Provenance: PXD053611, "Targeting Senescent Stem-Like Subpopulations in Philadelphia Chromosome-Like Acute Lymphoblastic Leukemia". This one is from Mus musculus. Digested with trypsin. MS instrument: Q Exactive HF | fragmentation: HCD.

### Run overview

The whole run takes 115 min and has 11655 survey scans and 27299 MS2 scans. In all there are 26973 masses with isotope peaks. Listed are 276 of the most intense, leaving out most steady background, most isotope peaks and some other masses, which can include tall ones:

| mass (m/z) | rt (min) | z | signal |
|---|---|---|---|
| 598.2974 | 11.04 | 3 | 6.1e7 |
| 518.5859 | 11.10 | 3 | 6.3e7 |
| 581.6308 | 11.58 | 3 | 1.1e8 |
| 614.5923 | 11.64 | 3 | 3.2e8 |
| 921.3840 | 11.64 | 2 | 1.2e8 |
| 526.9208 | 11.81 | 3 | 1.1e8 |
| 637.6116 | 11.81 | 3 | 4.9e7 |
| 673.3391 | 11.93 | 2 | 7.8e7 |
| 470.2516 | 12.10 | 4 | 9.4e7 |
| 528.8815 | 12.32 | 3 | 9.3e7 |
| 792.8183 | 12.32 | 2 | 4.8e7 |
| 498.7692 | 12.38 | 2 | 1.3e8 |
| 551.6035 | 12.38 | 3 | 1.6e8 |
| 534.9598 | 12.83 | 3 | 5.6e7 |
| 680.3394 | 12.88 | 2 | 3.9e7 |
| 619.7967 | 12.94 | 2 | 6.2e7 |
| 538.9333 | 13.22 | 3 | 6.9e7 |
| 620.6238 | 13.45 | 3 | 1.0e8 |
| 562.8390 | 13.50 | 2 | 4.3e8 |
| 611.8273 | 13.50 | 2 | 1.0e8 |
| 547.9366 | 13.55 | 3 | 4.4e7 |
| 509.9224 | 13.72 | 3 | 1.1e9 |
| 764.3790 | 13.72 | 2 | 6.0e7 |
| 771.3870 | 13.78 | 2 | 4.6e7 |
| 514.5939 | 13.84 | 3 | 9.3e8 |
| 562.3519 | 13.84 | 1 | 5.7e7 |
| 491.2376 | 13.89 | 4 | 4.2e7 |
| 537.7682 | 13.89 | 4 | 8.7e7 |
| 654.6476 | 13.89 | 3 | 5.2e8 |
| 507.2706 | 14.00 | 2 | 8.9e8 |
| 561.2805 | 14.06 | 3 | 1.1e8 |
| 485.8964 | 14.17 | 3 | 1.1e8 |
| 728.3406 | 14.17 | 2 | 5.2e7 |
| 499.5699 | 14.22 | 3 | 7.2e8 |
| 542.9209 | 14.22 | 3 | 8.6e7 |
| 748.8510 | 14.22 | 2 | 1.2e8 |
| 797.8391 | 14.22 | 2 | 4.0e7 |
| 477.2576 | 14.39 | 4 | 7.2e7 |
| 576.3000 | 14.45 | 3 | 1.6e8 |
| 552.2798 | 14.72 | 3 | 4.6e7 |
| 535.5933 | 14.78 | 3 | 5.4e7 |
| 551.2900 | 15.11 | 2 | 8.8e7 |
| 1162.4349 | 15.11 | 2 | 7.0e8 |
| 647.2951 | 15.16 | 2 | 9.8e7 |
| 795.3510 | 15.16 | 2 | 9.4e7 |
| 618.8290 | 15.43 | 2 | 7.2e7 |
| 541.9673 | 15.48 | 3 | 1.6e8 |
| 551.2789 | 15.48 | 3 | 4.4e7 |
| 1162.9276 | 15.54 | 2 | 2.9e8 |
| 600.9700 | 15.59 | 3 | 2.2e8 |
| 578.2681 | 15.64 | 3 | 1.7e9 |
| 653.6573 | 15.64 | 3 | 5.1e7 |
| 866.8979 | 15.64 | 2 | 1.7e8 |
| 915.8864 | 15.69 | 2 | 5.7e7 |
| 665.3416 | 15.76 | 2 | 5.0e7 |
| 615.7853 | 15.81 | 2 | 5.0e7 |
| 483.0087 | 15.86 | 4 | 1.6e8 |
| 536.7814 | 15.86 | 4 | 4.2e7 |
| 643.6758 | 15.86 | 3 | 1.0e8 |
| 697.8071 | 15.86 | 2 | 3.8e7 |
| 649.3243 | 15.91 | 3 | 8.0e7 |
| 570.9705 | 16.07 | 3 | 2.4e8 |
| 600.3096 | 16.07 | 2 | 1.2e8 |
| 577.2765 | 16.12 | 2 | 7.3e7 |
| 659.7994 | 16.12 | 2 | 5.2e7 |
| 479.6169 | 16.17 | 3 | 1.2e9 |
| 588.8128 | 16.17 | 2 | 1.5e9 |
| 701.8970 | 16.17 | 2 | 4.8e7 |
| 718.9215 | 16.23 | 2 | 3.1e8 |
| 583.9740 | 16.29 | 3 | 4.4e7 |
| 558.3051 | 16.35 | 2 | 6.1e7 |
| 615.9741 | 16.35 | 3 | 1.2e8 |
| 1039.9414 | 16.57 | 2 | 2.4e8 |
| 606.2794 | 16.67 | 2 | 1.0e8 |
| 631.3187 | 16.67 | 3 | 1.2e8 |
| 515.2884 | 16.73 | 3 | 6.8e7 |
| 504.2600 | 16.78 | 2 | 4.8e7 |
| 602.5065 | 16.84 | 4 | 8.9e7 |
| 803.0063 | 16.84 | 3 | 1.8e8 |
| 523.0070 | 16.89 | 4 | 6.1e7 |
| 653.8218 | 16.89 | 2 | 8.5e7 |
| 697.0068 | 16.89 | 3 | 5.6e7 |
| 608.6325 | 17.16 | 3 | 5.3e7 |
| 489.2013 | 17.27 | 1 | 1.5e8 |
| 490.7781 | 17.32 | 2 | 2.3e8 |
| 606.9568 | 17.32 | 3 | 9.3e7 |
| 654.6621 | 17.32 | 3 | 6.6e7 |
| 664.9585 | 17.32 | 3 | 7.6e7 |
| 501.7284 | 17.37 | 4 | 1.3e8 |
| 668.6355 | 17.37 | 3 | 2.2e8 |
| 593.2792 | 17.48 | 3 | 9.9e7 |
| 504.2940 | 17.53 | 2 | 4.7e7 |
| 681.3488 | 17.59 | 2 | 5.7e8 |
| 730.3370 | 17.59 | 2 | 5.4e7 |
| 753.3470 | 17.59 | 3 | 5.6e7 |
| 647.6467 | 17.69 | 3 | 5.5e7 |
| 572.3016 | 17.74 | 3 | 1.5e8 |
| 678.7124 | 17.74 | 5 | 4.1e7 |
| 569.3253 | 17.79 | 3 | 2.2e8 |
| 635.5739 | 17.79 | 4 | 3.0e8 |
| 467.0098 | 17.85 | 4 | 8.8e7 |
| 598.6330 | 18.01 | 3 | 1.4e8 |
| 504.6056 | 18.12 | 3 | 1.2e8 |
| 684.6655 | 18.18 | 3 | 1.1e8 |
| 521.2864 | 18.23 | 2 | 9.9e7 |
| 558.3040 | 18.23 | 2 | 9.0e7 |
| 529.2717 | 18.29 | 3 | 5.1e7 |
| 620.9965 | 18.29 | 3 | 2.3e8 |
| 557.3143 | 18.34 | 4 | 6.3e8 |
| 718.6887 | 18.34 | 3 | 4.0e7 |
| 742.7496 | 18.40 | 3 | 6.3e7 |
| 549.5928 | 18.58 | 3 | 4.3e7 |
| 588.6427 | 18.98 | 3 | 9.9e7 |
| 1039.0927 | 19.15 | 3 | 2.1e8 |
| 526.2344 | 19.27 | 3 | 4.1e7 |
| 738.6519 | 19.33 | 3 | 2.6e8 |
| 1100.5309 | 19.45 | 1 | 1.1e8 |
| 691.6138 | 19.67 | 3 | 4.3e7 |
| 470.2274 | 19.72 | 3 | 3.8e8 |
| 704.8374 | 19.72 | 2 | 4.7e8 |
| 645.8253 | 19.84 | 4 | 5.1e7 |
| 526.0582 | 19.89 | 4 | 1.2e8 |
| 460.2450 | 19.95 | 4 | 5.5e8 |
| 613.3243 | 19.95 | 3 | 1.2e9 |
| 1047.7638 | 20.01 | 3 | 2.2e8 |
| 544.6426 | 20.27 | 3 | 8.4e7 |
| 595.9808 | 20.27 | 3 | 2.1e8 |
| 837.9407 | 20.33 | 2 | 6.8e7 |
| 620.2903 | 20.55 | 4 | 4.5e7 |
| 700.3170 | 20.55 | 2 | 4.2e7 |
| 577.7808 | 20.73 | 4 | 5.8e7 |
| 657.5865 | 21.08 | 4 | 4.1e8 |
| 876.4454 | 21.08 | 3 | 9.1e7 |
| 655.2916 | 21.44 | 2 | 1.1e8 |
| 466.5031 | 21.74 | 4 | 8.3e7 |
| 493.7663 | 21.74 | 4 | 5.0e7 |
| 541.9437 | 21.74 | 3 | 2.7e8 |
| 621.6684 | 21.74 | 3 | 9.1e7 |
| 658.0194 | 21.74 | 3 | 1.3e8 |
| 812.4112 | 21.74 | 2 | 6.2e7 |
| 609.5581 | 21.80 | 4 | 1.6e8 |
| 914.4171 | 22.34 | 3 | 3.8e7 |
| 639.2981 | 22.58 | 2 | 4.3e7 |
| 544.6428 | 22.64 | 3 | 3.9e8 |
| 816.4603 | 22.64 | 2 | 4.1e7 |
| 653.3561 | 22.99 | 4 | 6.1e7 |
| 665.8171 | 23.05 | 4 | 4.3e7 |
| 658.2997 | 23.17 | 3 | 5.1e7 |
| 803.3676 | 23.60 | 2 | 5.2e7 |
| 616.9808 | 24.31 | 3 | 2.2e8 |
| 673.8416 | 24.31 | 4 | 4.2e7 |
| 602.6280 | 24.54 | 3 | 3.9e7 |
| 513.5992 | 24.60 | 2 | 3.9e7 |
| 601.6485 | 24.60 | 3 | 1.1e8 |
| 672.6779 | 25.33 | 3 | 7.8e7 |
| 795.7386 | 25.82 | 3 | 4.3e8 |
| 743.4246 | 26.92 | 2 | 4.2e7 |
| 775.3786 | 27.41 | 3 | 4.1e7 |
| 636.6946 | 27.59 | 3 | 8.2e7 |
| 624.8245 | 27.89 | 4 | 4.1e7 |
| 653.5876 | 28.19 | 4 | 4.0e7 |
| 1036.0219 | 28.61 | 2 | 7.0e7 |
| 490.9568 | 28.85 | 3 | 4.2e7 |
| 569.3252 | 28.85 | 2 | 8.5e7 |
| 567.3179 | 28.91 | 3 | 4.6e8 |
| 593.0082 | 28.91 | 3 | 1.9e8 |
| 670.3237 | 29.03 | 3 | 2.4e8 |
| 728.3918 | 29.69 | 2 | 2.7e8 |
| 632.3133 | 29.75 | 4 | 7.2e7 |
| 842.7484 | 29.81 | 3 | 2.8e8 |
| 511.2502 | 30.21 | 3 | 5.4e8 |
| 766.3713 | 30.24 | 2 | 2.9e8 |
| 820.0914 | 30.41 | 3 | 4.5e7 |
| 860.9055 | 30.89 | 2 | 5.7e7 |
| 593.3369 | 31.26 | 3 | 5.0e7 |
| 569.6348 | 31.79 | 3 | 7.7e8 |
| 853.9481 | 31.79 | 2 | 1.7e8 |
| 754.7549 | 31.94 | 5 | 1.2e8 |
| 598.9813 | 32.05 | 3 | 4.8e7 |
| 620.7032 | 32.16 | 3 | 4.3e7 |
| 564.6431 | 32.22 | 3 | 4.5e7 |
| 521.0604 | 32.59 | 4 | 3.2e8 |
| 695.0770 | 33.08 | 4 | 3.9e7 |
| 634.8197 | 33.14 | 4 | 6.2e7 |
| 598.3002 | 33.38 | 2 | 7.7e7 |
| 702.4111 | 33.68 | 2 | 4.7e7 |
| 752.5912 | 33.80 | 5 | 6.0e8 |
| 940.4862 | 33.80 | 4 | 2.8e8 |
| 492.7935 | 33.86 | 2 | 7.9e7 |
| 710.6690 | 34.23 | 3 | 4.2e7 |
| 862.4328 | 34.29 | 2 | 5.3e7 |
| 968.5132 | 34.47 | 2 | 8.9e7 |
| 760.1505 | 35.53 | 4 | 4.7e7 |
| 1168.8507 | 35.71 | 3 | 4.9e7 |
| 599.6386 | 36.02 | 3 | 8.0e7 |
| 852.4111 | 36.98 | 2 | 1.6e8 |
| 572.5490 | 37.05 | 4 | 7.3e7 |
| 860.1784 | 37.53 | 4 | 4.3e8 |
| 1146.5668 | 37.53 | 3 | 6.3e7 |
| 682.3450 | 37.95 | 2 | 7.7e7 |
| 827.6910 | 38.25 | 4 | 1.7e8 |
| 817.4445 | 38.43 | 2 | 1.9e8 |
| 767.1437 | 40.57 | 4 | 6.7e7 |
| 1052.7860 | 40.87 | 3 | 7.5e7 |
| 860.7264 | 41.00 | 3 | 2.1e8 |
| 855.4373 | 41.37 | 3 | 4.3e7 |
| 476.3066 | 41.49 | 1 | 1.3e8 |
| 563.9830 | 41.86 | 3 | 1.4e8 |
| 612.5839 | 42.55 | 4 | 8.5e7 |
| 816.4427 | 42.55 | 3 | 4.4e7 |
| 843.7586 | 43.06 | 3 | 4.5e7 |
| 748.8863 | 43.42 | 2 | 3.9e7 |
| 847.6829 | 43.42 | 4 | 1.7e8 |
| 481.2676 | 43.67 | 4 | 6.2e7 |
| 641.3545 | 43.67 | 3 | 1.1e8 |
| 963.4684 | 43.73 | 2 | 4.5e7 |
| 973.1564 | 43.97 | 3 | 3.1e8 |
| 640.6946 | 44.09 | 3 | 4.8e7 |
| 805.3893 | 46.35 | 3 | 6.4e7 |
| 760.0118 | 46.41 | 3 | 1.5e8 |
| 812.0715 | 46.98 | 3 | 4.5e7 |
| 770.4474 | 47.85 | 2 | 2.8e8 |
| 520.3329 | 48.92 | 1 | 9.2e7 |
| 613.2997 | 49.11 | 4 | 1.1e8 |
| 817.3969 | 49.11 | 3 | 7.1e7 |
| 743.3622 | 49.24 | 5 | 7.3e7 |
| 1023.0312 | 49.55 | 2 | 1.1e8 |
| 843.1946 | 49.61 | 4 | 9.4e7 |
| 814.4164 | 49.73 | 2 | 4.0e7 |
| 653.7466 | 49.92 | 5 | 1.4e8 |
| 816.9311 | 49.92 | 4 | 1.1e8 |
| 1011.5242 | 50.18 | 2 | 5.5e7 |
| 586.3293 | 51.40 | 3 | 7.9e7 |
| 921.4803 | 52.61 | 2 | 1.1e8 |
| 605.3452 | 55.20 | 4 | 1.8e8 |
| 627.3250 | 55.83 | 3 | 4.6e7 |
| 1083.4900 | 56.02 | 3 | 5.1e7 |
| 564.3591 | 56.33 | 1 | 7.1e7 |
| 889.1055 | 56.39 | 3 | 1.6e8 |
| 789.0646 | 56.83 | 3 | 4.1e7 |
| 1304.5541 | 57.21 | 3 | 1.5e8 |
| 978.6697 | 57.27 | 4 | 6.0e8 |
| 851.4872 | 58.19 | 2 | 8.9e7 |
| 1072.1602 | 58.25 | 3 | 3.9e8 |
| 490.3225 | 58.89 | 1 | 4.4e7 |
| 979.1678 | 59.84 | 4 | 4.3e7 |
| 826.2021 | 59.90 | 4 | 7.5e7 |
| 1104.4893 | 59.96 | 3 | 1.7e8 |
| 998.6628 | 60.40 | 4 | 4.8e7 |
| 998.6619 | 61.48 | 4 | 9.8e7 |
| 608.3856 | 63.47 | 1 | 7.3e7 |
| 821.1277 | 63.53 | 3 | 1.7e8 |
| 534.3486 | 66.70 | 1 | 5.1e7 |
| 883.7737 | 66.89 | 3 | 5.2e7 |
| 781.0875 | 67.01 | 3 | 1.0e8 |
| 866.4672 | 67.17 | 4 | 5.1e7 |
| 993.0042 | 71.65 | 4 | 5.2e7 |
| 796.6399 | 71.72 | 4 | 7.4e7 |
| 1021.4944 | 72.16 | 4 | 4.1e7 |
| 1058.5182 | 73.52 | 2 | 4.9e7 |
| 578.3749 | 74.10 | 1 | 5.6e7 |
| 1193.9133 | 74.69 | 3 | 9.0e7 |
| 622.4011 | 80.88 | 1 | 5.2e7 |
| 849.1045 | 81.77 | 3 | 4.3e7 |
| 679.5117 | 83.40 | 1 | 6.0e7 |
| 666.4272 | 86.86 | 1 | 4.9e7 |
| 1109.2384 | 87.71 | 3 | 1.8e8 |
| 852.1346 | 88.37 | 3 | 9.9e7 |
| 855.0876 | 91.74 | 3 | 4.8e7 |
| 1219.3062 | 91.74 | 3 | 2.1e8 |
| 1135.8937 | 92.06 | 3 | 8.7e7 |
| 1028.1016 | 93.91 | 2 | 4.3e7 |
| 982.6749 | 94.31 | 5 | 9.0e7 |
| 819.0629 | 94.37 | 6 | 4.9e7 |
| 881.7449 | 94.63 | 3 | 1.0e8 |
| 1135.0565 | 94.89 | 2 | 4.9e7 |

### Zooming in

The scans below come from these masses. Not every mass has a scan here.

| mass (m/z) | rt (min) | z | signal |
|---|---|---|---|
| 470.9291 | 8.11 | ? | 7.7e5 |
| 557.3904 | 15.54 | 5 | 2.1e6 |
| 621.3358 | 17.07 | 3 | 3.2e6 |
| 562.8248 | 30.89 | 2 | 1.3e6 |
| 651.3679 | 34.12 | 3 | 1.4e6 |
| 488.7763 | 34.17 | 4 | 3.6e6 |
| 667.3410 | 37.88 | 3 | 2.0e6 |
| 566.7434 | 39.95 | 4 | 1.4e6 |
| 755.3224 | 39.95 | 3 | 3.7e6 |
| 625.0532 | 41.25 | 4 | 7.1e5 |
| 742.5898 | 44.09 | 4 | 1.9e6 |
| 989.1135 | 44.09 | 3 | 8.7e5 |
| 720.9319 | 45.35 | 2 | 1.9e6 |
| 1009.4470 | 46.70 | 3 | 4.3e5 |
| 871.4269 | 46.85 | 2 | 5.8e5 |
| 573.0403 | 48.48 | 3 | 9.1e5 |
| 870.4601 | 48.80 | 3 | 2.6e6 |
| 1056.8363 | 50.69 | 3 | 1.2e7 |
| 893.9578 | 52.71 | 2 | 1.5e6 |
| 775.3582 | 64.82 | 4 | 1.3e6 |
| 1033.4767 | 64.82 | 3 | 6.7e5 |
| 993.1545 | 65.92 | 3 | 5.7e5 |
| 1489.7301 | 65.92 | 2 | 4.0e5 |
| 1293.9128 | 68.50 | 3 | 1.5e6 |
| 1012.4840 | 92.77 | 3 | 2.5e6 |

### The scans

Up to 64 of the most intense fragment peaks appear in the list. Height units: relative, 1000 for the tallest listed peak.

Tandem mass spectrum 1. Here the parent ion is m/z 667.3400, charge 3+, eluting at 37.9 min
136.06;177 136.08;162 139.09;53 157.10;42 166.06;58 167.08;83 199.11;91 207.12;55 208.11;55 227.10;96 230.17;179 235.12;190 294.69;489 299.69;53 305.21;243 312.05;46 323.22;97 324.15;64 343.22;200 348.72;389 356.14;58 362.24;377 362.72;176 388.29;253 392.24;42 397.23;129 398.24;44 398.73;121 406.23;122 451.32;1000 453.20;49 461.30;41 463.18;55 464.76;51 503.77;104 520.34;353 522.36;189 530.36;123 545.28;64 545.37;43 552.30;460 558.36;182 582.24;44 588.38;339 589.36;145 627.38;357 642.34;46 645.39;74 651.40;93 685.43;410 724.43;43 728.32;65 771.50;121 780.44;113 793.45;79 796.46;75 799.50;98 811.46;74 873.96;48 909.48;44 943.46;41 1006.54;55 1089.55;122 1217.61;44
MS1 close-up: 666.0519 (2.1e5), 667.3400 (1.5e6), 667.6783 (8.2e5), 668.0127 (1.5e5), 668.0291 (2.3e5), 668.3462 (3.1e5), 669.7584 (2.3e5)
Peak identities: y1 (451.32); y2 (588.38); y2(2+) (294.69); y3 (685.43); y3(2+) (343.22); y5(2+) (464.76); b1 (362.24); b3 (558.36); y4-17 (796.46); y4-17(2+) (398.73); b4-98 (627.38); b5-98 (724.43); b6-98 (811.46); b8-98 (1089.55); b9-98 (1217.61); a3 (530.36); internal-PH-28 (207.12); internal-PH (235.12); internal-PSYD (463.18); Imm-Y (136.08); cleaved tag (305.21)
Assignment: [+304.2071]-GPVS[+79.9663]PSYDQPHK[+304.2071]
Reliability: 75%
Competing matches: [+304.2071]-GPVSPS[+79.9663]YDQPHK[+304.2071] (confidence 25%)
The site of the modification is ambiguous.

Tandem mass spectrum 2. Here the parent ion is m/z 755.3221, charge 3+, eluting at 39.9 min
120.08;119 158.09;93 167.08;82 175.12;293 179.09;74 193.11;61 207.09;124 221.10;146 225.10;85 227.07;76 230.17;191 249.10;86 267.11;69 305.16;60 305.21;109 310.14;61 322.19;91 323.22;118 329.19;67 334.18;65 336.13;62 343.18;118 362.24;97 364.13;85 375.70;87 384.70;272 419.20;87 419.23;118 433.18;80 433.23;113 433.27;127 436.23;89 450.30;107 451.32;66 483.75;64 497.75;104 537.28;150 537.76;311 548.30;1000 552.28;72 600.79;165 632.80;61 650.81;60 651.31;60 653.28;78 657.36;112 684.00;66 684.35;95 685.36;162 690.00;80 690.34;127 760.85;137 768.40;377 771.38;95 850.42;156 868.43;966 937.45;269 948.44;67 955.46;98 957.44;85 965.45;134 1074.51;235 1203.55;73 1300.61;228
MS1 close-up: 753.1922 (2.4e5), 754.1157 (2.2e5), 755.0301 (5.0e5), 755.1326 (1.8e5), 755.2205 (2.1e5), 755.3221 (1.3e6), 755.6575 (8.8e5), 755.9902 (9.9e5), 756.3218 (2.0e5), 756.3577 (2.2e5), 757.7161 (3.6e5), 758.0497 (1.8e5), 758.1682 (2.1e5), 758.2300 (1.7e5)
Peak identities: y1 (175.12); y2 (322.19); y3 (436.23); y4 (537.28); y5 (684.35); y6 (771.38); y7 (868.43); b1 (362.24); b2 (433.27); b3 (548.30); b4 (685.36); b4(2+) (343.18); y1-17 (158.09); y2-17 (305.16); y3-17 (419.20); y7-18 (850.42); y8-98 (937.45); y9-98 (1074.51); y9-98(2+) (537.76); y10-98 (1203.55); y11-98 (1300.61); y11-98(2+) (650.81); b4-18(2+) (334.18); b5-98 (768.40); b5-98(2+) (384.70); b6-98(2+) (433.23); b7-98(2+) (497.75); a4 (657.36); internal-EH-18 (249.10); internal-EH (267.11); Imm-F (120.08); cleaved tag (305.21); y11-98(2+) isotope (651.31)
Assignment: [+304.2071]-GADHT[+79.9663]PEHS[+79.9663]PSFTNFR
Reliability: 99%

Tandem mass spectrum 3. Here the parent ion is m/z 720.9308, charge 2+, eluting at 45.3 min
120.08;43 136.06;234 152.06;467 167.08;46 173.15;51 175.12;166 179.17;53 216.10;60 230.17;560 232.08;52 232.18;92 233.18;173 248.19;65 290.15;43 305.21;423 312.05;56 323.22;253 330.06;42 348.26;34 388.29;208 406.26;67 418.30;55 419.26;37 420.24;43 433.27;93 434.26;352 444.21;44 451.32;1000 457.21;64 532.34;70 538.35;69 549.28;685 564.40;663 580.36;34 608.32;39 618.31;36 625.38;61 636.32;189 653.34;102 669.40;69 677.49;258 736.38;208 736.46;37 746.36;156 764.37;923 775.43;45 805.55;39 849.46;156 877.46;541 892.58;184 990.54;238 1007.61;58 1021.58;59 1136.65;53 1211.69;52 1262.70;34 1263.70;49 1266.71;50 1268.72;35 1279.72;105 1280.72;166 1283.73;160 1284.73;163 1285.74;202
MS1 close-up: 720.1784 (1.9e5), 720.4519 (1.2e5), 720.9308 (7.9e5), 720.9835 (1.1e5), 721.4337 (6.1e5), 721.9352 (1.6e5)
Peak identities: y1 (451.32); y2 (564.40); y3 (677.49); y4 (805.55); y5 (892.58); y6 (1007.61); b1 (434.26); b2 (549.28); b3 (636.32); b4 (764.37); b5 (877.46); b6 (990.54); b3-18 (618.31); b4-18 (746.36); a1 (406.26); a3 (608.32); a4 (736.38); a5 (849.46); internal-SQ (216.10); internal-DSQI (444.21); cleaved tag (305.21)
Assignment: [+304.2071]-EDSQILK[+304.2071]
Reliability: 99%

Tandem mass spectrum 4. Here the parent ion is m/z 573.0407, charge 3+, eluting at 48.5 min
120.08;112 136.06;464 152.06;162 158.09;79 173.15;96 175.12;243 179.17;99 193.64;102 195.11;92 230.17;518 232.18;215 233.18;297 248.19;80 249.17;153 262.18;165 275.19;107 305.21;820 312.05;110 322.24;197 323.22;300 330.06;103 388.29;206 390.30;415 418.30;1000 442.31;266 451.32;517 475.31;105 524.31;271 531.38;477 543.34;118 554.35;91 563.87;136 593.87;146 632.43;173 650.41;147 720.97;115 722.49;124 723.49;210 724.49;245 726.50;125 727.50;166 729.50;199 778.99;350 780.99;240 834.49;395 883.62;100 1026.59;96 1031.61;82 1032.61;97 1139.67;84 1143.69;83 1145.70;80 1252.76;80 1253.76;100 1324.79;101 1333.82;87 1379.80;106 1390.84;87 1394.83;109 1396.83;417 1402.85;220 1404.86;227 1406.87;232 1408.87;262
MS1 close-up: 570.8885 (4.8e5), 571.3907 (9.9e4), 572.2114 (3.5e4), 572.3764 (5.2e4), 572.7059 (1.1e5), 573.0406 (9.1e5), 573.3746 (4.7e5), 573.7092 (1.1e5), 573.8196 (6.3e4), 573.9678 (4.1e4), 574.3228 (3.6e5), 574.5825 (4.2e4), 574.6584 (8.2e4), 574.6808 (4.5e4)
Peak identities: y1 (451.32); y2 (883.62); y2(2+) (442.31); y4(2+) (543.34); y5(2+) (593.87); y6(2+) (650.41); b1 (418.30); b2 (531.38); b3 (632.43); b5 (834.49); a1 (390.30); cleaved tag (305.21)
Assignment: [+304.2071]-LITSDK[+304.2071]K[+304.2071]
Reliability: 98%

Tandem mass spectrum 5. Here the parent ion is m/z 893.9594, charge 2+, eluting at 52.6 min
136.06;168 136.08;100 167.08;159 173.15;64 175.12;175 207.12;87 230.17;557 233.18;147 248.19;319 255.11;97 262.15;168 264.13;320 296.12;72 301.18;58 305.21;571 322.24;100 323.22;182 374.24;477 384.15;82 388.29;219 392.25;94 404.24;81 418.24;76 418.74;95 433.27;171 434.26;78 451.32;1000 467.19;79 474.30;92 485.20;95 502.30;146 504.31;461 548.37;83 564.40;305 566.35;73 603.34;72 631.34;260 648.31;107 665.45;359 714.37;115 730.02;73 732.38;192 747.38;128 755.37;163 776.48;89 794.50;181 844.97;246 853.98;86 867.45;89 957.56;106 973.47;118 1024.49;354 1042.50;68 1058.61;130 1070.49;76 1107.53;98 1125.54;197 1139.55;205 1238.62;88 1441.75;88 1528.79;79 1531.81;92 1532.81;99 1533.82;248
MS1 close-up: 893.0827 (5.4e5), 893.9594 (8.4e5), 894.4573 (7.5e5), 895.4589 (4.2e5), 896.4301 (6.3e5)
Peak identities: y1 (451.32); y2 (564.40); y3 (665.45); y4 (794.50); y5 (957.56); y6 (1058.61); y4-18 (776.48); b2-98 (502.30); b3-98 (631.34); b4-98 (732.38); b6-98 (1024.49); b7-98 (1125.54); b8-98 (1238.62); p-98(2+) (844.97); Imm-Y (136.08); cleaved tag (305.21)
Assignment: [+304.2071]-S[+79.9663]QETYETLK[+304.2071]
Reliability: 99%

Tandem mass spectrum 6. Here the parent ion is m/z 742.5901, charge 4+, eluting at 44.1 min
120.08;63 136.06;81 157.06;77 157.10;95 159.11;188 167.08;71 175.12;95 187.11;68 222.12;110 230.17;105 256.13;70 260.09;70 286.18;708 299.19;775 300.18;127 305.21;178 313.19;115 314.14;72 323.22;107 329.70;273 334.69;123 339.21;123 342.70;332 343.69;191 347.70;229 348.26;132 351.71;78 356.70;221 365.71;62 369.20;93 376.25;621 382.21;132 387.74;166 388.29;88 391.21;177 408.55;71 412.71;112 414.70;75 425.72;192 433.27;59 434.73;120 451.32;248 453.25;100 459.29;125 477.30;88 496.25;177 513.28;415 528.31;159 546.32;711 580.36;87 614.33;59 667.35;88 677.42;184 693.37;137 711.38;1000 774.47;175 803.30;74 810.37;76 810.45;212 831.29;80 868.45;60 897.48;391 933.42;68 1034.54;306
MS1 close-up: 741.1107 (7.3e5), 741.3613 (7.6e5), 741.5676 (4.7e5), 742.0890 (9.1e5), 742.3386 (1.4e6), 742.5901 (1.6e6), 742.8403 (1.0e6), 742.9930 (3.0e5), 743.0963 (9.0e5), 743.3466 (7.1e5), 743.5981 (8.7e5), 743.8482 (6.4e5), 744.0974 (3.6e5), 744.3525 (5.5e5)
Peak identities: y1 (175.12); y5 (513.28); y6 (614.33); y7 (711.38); y8 (810.45); y9 (897.48); y10 (1034.54); b1 (376.25); b2 (477.30); y5-17 (496.25); y7-18 (693.37); b2-18 (459.29); b3-98 (546.32); b5-18 (810.37); a1 (348.26); internal-TPG (256.13); internal-SGD (260.09); Imm-F (120.08); cleaved tag (305.21)
Assignment: [+304.2071]-ATS[+79.9663]PSSSVSGDFDDGHHSVPTPGPSR isolated at M+2
Reliability: 90%

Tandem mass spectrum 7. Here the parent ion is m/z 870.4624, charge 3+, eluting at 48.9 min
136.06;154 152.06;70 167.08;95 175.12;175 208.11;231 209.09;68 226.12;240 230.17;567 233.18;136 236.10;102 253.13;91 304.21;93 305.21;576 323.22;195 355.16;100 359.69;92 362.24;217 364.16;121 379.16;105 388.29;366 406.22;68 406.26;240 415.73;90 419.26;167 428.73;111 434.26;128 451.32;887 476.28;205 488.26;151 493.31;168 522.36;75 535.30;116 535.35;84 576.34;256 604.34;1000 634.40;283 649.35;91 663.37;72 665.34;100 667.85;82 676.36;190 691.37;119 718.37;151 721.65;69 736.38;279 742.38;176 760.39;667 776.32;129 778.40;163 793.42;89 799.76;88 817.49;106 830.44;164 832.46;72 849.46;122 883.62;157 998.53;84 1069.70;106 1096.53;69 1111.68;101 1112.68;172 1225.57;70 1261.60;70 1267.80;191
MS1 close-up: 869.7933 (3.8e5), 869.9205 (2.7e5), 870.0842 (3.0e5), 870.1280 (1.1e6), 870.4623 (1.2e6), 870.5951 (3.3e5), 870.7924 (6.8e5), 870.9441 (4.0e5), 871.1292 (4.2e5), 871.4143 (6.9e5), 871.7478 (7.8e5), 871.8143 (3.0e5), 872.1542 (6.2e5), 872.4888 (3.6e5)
Peak identities: y1 (451.32); y2 (883.62); y3 (1069.70); y3(2+) (535.35); y5 (1267.80); y5(2+) (634.40); b1 (362.24); b2 (419.26); b3 (476.28); b4 (604.34); b5 (691.37); b6-98 (760.39); a4 (576.34); a5 (663.37); internal-PQE (355.16); internal-PTWK[+304.2071] (817.49); cleaved tag (305.21)
Assignment: [+304.2071]-GGGQSS[+79.9663]PQEEPTWK[+304.2071]K[+304.2071] isolated at M+1
Reliability: 95%

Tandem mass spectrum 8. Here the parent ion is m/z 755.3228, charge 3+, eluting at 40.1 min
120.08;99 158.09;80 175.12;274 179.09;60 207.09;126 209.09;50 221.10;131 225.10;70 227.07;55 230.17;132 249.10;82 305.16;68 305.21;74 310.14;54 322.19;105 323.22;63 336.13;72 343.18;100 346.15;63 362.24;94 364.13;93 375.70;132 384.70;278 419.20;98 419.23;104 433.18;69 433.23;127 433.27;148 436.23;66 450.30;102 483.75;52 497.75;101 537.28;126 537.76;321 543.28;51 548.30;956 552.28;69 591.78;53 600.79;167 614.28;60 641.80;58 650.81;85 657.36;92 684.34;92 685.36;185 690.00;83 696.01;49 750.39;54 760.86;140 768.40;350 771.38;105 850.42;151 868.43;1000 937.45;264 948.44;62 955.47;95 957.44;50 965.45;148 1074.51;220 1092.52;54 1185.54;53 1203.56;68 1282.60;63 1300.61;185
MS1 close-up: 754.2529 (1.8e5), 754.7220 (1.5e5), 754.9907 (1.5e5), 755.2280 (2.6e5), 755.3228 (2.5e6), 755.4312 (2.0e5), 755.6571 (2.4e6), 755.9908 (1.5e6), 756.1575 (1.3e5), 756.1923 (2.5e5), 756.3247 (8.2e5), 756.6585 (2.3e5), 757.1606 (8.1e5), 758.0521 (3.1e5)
The same precursor as scan 2 and at about the same time. The peaks in common include that scan's b4(2+), y1, y2, y3, y4, y5, y6 and y7.
Peak identities: y1 (175.12); y2 (322.19); y3 (436.23); y4 (537.28); y5 (684.34); y6 (771.38); y7 (868.43); b1 (362.24); b2 (433.27); b3 (548.30); b4 (685.36); b4(2+) (343.18); y1-17 (158.09); y2-17 (305.16); y3-17 (419.20); y7-18 (850.42); y8-98 (937.45); y9-98 (1074.51); y9-98(2+) (537.76); y10-98 (1203.56); y11-98 (1300.61); y11-98(2+) (650.81); b5-98 (768.40); b5-98(2+) (384.70); b6-98(2+) (433.23); b7-98(2+) (497.75); a4 (657.36); Imm-F (120.08); cleaved tag (305.21)
Assignment: [+304.2071]-GADHT[+79.9663]PEHS[+79.9663]PSFTNFR
Reliability: 99%

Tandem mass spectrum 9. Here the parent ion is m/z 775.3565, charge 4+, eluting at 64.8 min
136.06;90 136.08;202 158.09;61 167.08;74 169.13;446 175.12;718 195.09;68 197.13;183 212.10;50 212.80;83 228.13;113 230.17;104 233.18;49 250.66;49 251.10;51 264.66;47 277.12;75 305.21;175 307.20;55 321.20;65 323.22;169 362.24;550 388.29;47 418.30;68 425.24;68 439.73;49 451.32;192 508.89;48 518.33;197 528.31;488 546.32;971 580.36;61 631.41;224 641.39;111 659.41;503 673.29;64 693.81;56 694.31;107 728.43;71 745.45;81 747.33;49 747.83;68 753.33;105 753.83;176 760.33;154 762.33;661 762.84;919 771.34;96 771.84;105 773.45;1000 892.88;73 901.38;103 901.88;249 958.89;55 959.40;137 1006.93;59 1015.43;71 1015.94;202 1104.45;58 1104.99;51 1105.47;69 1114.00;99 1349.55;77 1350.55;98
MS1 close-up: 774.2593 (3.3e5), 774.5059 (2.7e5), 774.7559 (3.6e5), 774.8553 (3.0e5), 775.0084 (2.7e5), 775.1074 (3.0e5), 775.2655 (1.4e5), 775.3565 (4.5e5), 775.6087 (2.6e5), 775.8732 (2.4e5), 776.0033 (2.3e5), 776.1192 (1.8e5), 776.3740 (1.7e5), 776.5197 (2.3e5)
Peak identities: y1 (175.12); y5 (673.29); y6 (760.33); y9 (1104.45); b1 (362.24); b3 (546.32); b4 (659.41); b5 (773.45); y1-17 (158.09); y12-98(2+) (693.81); y13-98(2+) (762.33); y15-98(2+) (901.38); y16-98(2+) (958.89); y17-98(2+) (1015.43); b3-18 (528.31); b4-18 (641.39); a3 (518.33); a4 (631.41); a5 (745.45); internal-PV-28 (169.13); internal-HG (195.09); internal-PV (197.13); internal-NP (212.10); internal-LN (228.13); internal-PVLD (425.24); Imm-Y (136.08); cleaved tag (305.21); y12-98(2+) isotope (694.31); y13-98(2+) isotope (762.84); y15-98(2+) isotope (901.88); y16-98(2+) isotope (959.40); y17-98(2+) isotope (1015.94); y9 isotope (1105.47)
Assignment: [+304.2071]-GPSLNPVLDYDHGS[+79.9663]RSQESGYYDR isolated at M+2
Reliability: 85%
Competing matches: [+304.2071]-GPSLNPVLDYDHGSRS[+79.9663]QESGYYDR isolated at M+2 (confidence 10%)
The site of the modification is ambiguous.

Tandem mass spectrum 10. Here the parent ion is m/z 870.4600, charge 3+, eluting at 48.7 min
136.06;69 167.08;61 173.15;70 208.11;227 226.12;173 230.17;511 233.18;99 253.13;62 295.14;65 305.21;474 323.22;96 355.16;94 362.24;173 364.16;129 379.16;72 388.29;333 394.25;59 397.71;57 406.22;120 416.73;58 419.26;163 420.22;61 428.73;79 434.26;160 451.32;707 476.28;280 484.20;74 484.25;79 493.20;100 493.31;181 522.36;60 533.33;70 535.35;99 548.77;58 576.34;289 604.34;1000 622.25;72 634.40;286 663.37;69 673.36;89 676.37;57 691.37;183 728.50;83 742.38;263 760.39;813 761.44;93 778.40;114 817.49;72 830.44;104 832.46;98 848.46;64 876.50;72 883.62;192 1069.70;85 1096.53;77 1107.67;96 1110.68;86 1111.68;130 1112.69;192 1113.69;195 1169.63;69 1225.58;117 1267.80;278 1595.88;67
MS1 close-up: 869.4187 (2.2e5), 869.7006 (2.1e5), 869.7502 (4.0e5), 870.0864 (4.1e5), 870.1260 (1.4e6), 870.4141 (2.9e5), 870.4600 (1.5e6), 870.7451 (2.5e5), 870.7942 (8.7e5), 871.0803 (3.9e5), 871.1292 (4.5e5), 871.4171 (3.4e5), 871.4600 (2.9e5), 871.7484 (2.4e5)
Peak identities: y1 (451.32); y2 (883.62); y3 (1069.70); y3(2+) (535.35); y5 (1267.80); y5(2+) (634.40); b1 (362.24); b2 (419.26); b3 (476.28); b4 (604.34); b5 (691.37); b5-18 (673.36); b6-98 (760.39); a4 (576.34); a5 (663.37); internal-PQ (226.12); internal-PQE (355.16); internal-PQEE (484.20); internal-PTWK[+304.2071] (817.49); cleaved tag (305.21)
Assignment: [+304.2071]-GGGQSS[+79.9663]PQEEPTWK[+304.2071]K[+304.2071] isolated at M+1
Reliability: 98%

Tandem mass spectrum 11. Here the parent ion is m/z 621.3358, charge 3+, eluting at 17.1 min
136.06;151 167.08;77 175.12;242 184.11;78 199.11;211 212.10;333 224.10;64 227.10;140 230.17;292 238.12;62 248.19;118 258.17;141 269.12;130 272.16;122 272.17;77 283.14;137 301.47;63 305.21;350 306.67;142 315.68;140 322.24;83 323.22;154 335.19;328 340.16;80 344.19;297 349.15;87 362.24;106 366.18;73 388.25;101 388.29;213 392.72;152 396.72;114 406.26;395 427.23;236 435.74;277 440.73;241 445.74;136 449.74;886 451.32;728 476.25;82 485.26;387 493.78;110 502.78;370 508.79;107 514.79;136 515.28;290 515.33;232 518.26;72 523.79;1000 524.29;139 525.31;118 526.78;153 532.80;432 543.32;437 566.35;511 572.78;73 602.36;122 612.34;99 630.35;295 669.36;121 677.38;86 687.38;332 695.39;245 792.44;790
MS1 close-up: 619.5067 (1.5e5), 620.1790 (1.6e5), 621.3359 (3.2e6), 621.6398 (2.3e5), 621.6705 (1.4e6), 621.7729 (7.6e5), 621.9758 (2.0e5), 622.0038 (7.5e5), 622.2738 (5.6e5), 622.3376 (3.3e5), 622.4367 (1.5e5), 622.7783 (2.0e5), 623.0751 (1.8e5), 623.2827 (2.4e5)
Peak identities: y1 (451.32); y2 (566.35); y3 (695.39); y4 (792.44); y4(2+) (396.72); b1 (406.26); b2 (543.32); b2(2+) (272.16); b3 (630.35); b3(2+) (315.68); b4 (687.38); b4(2+) (344.19); b5(2+) (392.72); b6(2+) (449.74); b7(2+) (485.26); y3-18 (677.38); b2-18 (525.31); b3-18 (612.34); b3-18(2+) (306.67); b4-18 (669.36); b4-18(2+) (335.19); b6-18(2+) (440.73); b7-18(2+) (476.25); b8-18(2+) (526.78); a2 (515.33); a3 (602.36); internal-PN-28 (184.11); internal-TP (199.11); internal-PN (212.10); internal-PE (227.10); internal-GPN (269.12); internal-PNA (283.14); internal-GPNA (340.16); cleaved tag (305.21)
Assignment: [+304.2071]-THSGPNATPEDK[+304.2071]
Reliability: 99%

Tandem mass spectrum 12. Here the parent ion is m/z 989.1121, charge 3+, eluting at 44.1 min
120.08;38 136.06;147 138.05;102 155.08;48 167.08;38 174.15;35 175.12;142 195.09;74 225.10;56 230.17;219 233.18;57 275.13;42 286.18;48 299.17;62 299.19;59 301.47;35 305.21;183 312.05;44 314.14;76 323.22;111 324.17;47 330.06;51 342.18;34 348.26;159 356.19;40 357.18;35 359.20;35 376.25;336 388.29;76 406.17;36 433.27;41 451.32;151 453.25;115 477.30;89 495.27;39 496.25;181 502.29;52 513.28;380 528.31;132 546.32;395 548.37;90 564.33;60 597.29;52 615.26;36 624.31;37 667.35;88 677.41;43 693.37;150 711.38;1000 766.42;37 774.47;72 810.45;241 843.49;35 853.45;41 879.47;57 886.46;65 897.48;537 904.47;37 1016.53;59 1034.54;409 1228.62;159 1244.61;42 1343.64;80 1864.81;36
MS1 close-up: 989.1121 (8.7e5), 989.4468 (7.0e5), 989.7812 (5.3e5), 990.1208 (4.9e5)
Peak identities: y1 (175.12); y3 (359.20); y5 (513.28); y7 (711.38); y7(2+) (356.19); y8 (810.45); y9 (897.48); y10 (1034.54); y12 (1228.62); y13 (1343.64); y18 (1864.81); b1 (376.25); b2 (477.30); b3 (564.33); y3-17 (342.18); y5-18 (495.27); y5-17 (496.25); y6-17 (597.29); y7-18 (693.37); y9-18 (879.47); y10-18 (1016.53); b3-18 (546.32); b7-98 (904.47); a1 (348.26); internal-PG (155.08); internal-GH (195.09); internal-HS (225.10); internal-HH (275.13); internal-HSV (324.17); Imm-F (120.08); cleaved tag (305.21)
Assignment: [+304.2071]-ATSPSS[+79.9663]SVSGDFDDGHHSVPTPGPSR
Reliability: 30%
Competing matches: [+304.2071]-ATSPS[+79.9663]SSVSGDFDDGHHSVPTPGPSR (confidence 30%); [+304.2071]-ATSPSSS[+79.9663]VSGDFDDGHHSVPTPGPSR (confidence 20%); [+304.2071]-ATS[+79.9663]PSSSVSGDFDDGHHSVPTPGPSR (confidence 10%)
The site of the modification is ambiguous.

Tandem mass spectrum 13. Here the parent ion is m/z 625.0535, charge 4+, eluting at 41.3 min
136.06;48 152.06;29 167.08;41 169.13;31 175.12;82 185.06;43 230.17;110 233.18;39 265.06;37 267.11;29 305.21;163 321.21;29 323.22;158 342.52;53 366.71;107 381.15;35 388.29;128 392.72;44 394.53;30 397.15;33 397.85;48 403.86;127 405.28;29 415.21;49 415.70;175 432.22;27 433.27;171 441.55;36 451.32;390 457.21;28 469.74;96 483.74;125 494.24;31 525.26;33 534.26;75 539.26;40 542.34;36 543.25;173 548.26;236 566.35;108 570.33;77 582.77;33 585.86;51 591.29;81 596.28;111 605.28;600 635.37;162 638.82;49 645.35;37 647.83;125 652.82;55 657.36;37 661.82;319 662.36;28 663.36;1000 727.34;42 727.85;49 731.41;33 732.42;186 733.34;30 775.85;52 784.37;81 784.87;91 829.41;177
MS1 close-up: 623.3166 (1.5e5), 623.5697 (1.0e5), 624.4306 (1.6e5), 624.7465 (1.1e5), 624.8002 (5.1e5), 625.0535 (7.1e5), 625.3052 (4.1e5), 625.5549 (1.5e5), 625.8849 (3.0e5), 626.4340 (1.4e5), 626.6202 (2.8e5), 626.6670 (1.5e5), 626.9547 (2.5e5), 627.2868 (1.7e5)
Peak identities: nothing assigned
Assignment: unknown

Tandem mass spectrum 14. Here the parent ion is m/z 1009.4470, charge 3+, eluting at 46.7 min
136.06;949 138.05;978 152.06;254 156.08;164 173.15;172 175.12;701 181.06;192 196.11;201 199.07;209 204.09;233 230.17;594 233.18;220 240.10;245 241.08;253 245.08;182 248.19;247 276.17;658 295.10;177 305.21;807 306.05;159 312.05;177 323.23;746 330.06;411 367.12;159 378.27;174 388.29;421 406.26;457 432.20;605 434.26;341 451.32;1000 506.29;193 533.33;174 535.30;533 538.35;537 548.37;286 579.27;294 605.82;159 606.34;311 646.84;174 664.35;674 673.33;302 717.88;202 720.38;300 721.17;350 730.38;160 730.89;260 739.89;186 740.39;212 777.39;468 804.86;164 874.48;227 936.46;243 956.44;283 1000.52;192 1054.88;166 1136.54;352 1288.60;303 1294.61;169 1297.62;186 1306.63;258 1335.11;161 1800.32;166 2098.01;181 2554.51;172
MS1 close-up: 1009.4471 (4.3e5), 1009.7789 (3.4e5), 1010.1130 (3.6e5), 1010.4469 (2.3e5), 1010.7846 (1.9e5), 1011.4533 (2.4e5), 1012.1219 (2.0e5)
Peak identities: y1 (175.12); y3 (432.20); y4 (579.27); y5(2+) (506.29); b1 (406.26); b2 (535.30); b3 (606.34); b4 (720.38); b6 (936.46); b8 (1136.54); y10-98(2+) (739.89); a1 (378.27); cleaved tag (305.21); y10-98(2+) isotope (740.39)
Assignment: [+304.2071]-TEANSEEAM[+15.9949]S[+79.9663]PATS[+79.9663]EK[+304.2071]FPC[+57.0215]R
Reliability: 60%
Competing matches: [+304.2071]-TEANSEEAM[+15.9949]S[+79.9663]PAT[+79.9663]SEK[+304.2071]FPC[+57.0215]R (confidence 35%)
The site of the modification is ambiguous.

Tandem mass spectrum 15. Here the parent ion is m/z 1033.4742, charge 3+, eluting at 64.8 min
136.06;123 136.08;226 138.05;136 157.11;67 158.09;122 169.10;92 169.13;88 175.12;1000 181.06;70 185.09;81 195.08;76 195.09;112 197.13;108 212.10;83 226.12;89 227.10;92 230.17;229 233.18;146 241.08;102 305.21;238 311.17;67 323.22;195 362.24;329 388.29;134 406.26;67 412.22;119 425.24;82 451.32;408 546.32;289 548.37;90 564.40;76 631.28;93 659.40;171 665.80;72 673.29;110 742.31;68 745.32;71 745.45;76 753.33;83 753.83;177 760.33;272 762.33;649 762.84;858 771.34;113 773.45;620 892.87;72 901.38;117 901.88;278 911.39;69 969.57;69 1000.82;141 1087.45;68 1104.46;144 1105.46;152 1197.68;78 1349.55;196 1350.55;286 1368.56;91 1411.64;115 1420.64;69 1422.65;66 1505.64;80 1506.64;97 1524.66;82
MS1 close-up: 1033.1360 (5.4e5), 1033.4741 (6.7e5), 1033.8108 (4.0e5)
Peak identities: y1 (175.12); y5 (673.29); y6 (760.33); y9 (1104.46); b1 (362.24); b3 (546.32); b4 (659.40); b5 (773.45); b7 (969.57); b9 (1197.68); y1-18 (157.11); y1-17 (158.09); y6-18 (742.31); y13-98(2+) (762.33); y15-98(2+) (901.38); a5 (745.45); internal-PV-28 (169.13); internal-PS (185.09); internal-HG (195.09); internal-PV (197.13); internal-NP (212.10); internal-NPV (311.17); internal-PSLN (412.22); internal-PVLD (425.24); Imm-Y (136.08); cleaved tag (305.21); y13-98(2+) isotope (762.84); y15-98(2+) isotope (901.88); y9 isotope (1105.46)
Assignment: [+304.2071]-GPSLNPVLDYDHGS[+79.9663]RSQESGYYDR isolated at M+2
Reliability: 80%

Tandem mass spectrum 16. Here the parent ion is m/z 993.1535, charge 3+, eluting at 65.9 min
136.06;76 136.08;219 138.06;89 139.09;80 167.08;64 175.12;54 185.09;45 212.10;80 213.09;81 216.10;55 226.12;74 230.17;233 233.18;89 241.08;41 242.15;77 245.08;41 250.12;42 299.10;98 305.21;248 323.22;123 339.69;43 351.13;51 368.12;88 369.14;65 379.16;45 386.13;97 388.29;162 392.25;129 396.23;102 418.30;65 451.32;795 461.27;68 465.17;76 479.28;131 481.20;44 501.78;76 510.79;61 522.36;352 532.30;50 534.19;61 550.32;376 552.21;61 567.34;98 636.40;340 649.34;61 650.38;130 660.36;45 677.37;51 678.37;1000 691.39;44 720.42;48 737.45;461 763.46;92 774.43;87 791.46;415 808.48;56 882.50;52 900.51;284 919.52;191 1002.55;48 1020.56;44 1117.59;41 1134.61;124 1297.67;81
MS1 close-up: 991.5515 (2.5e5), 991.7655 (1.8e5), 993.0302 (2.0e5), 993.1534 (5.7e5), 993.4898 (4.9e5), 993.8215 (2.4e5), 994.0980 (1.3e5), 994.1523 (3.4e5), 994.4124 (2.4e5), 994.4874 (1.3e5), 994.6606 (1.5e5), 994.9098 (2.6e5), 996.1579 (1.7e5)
Peak identities: y1 (451.32); y2 (522.36); y3 (636.40); y4 (737.45); y5 (900.51); b1 (392.25); b2 (479.28); b3 (550.32); b4 (678.37); b5 (791.46); b6 (919.52); b7 (1020.56); b8 (1134.61); b9 (1297.67); y4-17 (720.42); y5-18 (882.50); b2-18 (461.27); b3-18 (532.30); b4-18 (660.36); b5-17 (774.43); b7-18 (1002.55); b8-17 (1117.59); a4 (650.38); a5 (763.46); internal-PS-18 (167.08); internal-PS (185.09); internal-TN (216.10); internal-QL (242.15); internal-TNY (379.16); Imm-Y (136.08); cleaved tag (305.21)
Assignment: [+304.2071]-SSAQLQTNYPSSDNS[+79.9663]LYTNAK[+304.2071]
Reliability: 35%
Competing matches: [+304.2071]-SSAQLQTNYPS[+79.9663]SDNSLYTNAK[+304.2071] (confidence 35%); [+304.2071]-SSAQLQTNYPSS[+79.9663]DNSLYTNAK[+304.2071] (confidence 30%)
The site of the modification is ambiguous.

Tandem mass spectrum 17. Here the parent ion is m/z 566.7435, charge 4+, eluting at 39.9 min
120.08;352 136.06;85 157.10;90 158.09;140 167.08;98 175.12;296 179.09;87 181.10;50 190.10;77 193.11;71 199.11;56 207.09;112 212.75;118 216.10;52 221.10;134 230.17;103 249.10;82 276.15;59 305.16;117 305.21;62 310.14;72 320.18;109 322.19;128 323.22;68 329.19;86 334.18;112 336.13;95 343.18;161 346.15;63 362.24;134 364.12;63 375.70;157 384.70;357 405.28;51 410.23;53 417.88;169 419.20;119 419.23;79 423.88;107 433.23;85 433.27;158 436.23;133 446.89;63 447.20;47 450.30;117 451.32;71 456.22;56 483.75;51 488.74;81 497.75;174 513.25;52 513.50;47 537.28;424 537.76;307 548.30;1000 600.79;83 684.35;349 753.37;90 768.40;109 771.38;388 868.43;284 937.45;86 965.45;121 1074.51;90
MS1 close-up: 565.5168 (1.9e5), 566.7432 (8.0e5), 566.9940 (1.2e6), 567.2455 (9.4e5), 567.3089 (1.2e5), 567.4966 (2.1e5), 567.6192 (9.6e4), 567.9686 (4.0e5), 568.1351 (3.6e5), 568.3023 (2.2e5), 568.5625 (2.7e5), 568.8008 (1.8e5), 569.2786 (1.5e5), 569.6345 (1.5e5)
Same neutral mass as scan 2, in a different charge state and at about the same time. Recurring here: scan 2's b4(2+), y1, y2, y3, y4, y5, y6 and y7.
Peak identities: y1 (175.12); y2 (322.19); y3 (436.23); y4 (537.28); y5 (684.35); y6 (771.38); y7 (868.43); b1 (362.24); b2 (433.27); b3 (548.30); b4(2+) (343.18); y1-17 (158.09); y2-17 (305.16); y3-17 (419.20); y6-18 (753.37); y8-98 (937.45); y9-98 (1074.51); y9-98(2+) (537.76); b4-18(2+) (334.18); b5-98 (768.40); b5-98(2+) (384.70); b6-98(2+) (433.23); b7-98(2+) (497.75); a2 (405.28); internal-TN (216.10); Imm-F (120.08); cleaved tag (305.21)
Assignment: [+304.2071]-GADHT[+79.9663]PEHS[+79.9663]PSFTNFR
Reliability: 99%

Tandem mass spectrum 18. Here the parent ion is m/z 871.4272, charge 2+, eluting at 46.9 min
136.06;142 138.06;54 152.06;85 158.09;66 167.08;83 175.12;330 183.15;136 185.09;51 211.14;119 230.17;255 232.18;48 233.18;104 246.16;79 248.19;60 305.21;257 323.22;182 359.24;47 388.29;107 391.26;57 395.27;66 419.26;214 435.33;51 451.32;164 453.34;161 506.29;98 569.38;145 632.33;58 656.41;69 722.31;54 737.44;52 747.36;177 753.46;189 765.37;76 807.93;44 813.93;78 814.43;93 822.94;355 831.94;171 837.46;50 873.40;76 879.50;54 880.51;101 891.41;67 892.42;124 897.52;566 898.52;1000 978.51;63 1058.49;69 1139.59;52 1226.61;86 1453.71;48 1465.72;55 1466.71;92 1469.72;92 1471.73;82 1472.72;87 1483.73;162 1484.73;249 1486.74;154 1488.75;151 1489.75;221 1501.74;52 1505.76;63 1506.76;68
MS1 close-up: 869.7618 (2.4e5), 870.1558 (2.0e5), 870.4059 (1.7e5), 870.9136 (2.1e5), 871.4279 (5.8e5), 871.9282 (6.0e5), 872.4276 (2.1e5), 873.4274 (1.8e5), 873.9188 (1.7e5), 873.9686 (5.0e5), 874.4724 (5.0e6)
Peak identities: y1 (175.12); y2 (246.16); y3 (359.24); y5 (569.38); y6 (656.41); y7 (753.46); y9 (897.52); b1 (419.26); b2 (506.29); y1-17 (158.09); y9-18 (879.50); b4-98 (632.33); b5-98 (747.36); b7-98 (891.41); a1 (391.26); internal-PLLA (395.27); cleaved tag (305.21)
Assignment: [+304.2071]-NSGS[+79.9663]DGSPSPLLAR
Reliability: 60%
Competing matches: [+304.2071]-NSGSDGS[+79.9663]PSPLLAR (confidence 40%)
The site of the modification is ambiguous.

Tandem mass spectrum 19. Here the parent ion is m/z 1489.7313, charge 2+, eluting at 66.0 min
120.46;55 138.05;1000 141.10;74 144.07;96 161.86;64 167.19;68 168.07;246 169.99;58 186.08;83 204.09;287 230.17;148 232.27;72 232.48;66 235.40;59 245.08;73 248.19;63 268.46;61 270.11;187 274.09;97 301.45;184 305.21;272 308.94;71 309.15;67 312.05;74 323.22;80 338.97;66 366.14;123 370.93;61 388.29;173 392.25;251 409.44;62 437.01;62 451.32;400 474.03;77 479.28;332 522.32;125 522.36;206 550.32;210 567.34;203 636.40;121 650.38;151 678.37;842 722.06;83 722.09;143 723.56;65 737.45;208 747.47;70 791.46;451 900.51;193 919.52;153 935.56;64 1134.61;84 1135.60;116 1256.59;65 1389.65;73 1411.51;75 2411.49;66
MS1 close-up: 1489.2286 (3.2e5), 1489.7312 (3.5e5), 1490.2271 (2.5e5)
Peak identities: y1 (451.32); y2 (522.36); y3 (636.40); y4 (737.45); y5 (900.51); b1 (392.25); b2 (479.28); b3 (550.32); b4 (678.37); b5 (791.46); b6 (919.52); b8 (1134.61); a3 (522.32); a4 (650.38); cleaved tag (305.21); b8 isotope (1135.60)
Assignment: [+304.2071]-SSAQLQTNYPSS[+79.9663]DNSLYTNAK[+304.2071] isolated at M+1
Reliability: 35%
Competing matches: [+304.2071]-SSAQLQTNYPS[+79.9663]SDNSLYTNAK[+304.2071] isolated at M+1 (confidence 30%); [+304.2071]-SSAQLQTNYPSSDNS[+79.9663]LYTNAK[+304.2071] isolated at M+1 (confidence 25%); [+304.2071]-SSAQLQTNY[+79.9663]PSSDNSLYTNAK[+304.2071] isolated at M+1 (confidence 5%)
The site of the modification is ambiguous.

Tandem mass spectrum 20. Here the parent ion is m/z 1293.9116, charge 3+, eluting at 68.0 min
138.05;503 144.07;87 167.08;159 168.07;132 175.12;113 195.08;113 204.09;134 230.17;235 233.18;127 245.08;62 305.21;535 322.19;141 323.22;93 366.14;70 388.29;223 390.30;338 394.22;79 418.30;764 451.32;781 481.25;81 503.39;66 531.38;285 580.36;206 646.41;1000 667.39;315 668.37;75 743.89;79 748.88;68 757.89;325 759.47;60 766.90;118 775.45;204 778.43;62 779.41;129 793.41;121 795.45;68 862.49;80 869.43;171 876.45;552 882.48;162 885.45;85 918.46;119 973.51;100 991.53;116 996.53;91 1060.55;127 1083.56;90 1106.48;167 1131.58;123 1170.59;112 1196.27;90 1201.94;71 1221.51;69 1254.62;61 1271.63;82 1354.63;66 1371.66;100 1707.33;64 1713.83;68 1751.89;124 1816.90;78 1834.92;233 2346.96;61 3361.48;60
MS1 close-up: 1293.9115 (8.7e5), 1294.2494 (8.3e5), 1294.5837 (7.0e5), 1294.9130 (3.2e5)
Peak identities: y1 (451.32); y2 (580.36); y3 (667.39); y4 (795.45); y5 (882.48); y6 (996.53); y7 (1083.56); y8 (1170.59); y10 (1371.66); y14(2+) (869.43); y15 (1834.92); b1 (418.30); b2 (531.38); b3 (646.41); b4 (775.45); b5 (862.49); b6 (991.53); y4-17 (778.43); y10-17 (1354.63); y15-18 (1816.90); b6-18 (973.51); b7-98 (1060.55); b8-98 (1131.58); a1 (390.30); a2 (503.39); internal-DE (245.08); cleaved tag (305.21)
Assignment: [+304.2071]-LLDESES[+79.9663]AAS[+79.9663]SRAPS[+79.9663]PPPTASNSSNSQSEK[+304.2071]
Reliability: 45%
Competing matches: [+304.2071]-LLDESES[+79.9663]AASS[+79.9663]RAPS[+79.9663]PPPTASNSSNSQSEK[+304.2071] (confidence 40%); [+304.2071]-LLDESESAAS[+79.9663]S[+79.9663]RAPS[+79.9663]PPPTASNSSNSQSEK[+304.2071] (confidence 10%); [+304.2071]-LLDESES[+79.9663]AAS[+79.9663]S[+79.9663]RAPSPPPTASNSSNSQSEK[+304.2071] (confidence 5%)
The site of the modification is ambiguous.

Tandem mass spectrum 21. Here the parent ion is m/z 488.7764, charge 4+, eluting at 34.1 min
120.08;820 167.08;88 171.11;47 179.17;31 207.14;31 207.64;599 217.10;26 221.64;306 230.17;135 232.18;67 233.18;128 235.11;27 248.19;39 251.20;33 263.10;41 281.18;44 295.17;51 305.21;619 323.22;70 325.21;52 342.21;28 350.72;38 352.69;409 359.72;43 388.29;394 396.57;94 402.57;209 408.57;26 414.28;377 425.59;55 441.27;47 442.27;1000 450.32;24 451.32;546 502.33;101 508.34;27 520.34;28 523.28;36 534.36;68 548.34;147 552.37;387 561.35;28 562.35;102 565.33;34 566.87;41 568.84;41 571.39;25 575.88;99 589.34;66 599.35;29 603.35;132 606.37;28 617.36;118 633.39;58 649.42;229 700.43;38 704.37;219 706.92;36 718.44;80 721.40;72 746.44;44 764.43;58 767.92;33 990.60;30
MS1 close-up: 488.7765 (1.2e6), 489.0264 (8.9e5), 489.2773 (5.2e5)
Peak identities: y1 (451.32); y2 (552.37); y3 (649.42); y3(2+) (325.21); b1 (442.27); b1(2+) (221.64); b2 (589.34); b2(2+) (295.17); b3 (704.37); b3(2+) (352.69); b4(2+) (568.84); y2-18 (534.36); y4-98 (718.44); y4-98(2+) (359.72); y5-98(2+) (575.88); y6-98(2+) (633.39); y7-98(2+) (706.92); b5-98(2+) (603.35); a1 (414.28); a2 (561.35); internal-FD-28 (235.11); internal-FD (263.10); internal-DK[+304.2071]-28 (520.34); internal-DK[+304.2071] (548.34); Imm-F (120.08); cleaved tag (305.21)
Assignment: [+304.2071]-HFDK[+304.2071]S[+79.9663]PTK[+304.2071]
Reliability: 99%

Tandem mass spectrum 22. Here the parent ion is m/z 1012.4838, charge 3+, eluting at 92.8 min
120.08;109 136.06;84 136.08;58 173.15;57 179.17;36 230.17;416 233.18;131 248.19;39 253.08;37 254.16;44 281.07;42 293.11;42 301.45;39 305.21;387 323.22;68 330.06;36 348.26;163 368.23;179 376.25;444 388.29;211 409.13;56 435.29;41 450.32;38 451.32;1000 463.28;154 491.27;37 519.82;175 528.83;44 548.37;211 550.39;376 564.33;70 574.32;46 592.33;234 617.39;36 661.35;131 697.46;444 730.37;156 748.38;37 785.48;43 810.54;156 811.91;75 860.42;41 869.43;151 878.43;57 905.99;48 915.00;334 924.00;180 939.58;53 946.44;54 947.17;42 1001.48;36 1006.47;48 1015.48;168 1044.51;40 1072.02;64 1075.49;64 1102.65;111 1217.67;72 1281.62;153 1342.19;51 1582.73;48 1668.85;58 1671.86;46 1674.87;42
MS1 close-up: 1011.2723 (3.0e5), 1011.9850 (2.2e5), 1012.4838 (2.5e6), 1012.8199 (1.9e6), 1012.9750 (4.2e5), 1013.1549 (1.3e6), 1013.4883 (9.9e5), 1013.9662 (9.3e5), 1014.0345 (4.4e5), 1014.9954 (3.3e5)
Peak identities: y1 (451.32); y2 (550.39); y3 (697.46); y4 (810.54); y5 (939.58); y6 (1102.65); y7 (1217.67); b1 (376.25); b2 (463.28); b3 (592.33); y16-98(2+) (1281.62); b3-18 (574.32); b4-98 (661.35); b5-98 (748.38); a1 (348.26); a2 (435.29); a3 (564.33); p-18(3+) (1006.47); internal-YE (293.11); Imm-F (120.08); Imm-Y (136.08); cleaved tag (305.21)
Assignment: [+304.2071]-ASES[+79.9663]SS[+79.9663]EEK[+304.2071]DDYEIFVK[+304.2071]
Reliability: 60%
Competing matches: [+304.2071]-ASESS[+79.9663]S[+79.9663]EEK[+304.2071]DDYEIFVK[+304.2071] (confidence 30%)
The site of the modification is ambiguous.

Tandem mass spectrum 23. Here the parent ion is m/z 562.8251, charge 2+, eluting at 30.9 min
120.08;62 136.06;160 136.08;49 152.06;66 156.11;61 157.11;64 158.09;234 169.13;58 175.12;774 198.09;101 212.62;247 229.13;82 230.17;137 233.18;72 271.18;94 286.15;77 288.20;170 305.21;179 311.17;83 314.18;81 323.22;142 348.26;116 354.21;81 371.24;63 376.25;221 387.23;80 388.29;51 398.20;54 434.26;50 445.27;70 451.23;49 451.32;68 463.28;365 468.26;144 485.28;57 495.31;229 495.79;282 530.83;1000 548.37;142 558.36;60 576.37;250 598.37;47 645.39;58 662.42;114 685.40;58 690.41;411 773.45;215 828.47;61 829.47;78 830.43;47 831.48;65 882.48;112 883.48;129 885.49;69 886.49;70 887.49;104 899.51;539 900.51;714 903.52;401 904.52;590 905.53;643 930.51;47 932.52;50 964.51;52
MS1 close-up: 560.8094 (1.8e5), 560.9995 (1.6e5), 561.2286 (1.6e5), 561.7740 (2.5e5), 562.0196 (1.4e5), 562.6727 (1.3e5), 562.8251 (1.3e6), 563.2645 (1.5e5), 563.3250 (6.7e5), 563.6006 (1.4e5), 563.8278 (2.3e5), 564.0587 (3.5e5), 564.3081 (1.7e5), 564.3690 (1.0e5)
Peak identities: y1 (175.12); y2 (288.20); b1 (376.25); b2 (463.28); b3 (576.37); b4 (690.41); y1-18 (157.11); y1-17 (158.09); y2-17 (271.18); y3-64 (371.24); y4-64 (485.28); y5-64 (598.37); y6-64 (685.40); b2-18 (445.27); b3-18 (558.36); b5-64 (773.45); b6-18 (932.52); a1 (348.26); a3 (548.37); a4 (662.42); p-64(2+) (530.83); cleaved tag (305.21)
Assignment: [+304.2071]-ASINM[+15.9949]LR
Reliability: 99%

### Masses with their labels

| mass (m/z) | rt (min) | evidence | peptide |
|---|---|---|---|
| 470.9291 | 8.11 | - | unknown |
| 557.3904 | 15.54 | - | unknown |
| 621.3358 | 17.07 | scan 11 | [+304.2071]-THSGPNATPEDK[+304.2071] |
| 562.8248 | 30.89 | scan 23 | [+304.2071]-ASINM[+15.9949]LR |
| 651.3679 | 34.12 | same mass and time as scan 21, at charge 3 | [+304.2071]-HFDK[+304.2071]S[+79.9663]PTK[+304.2071] |
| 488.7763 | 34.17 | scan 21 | [+304.2071]-HFDK[+304.2071]S[+79.9663]PTK[+304.2071] |
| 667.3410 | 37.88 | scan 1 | [+304.2071]-GPVS[+79.9663]PSYDQPHK[+304.2071] (site uncertain) |
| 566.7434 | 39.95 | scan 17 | [+304.2071]-GADHT[+79.9663]PEHS[+79.9663]PSFTNFR |
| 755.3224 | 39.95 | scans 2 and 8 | [+304.2071]-GADHT[+79.9663]PEHS[+79.9663]PSFTNFR |
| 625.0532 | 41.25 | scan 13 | unknown |
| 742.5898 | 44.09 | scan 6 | [+304.2071]-ATS[+79.9663]PSSSVSGDFDDGHHSVPTPGPSR isolated at M+2 |
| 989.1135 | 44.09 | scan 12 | [+304.2071]-ATSPSS[+79.9663]SVSGDFDDGHHSVPTPGPSR (site uncertain) |
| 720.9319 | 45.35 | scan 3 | [+304.2071]-EDSQILK[+304.2071] |
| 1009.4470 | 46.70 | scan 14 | [+304.2071]-TEANSEEAM[+15.9949]S[+79.9663]PATS[+79.9663]EK[+304.2071]FPC[+57.0215]R (site uncertain) |
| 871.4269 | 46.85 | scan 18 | [+304.2071]-NSGS[+79.9663]DGSPSPLLAR (site uncertain) |
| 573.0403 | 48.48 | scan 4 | [+304.2071]-LITSDK[+304.2071]K[+304.2071] |
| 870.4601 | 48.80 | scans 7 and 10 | [+304.2071]-GGGQSS[+79.9663]PQEEPTWK[+304.2071]K[+304.2071] isolated at M+1 |
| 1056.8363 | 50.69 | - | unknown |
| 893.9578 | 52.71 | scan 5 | [+304.2071]-S[+79.9663]QETYETLK[+304.2071] |
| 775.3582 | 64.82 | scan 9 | [+304.2071]-GPSLNPVLDYDHGS[+79.9663]RSQESGYYDR isolated at M+2 (site uncertain) |
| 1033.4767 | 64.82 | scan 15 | [+304.2071]-GPSLNPVLDYDHGS[+79.9663]RSQESGYYDR isolated at M+2 (uncertain) |
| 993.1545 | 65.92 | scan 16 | [+304.2071]-SSAQLQTNYPSSDNS[+79.9663]LYTNAK[+304.2071] (site uncertain) |
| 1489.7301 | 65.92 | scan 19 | [+304.2071]-SSAQLQTNYPSS[+79.9663]DNSLYTNAK[+304.2071] isolated at M+1 (site uncertain) |
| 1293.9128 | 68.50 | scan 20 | [+304.2071]-LLDESES[+79.9663]AAS[+79.9663]SRAPS[+79.9663]PPPTASNSSNSQSEK[+304.2071] (site uncertain) |
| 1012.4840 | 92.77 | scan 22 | [+304.2071]-ASES[+79.9663]SS[+79.9663]EEK[+304.2071]DDYEIFVK[+304.2071] (site uncertain) |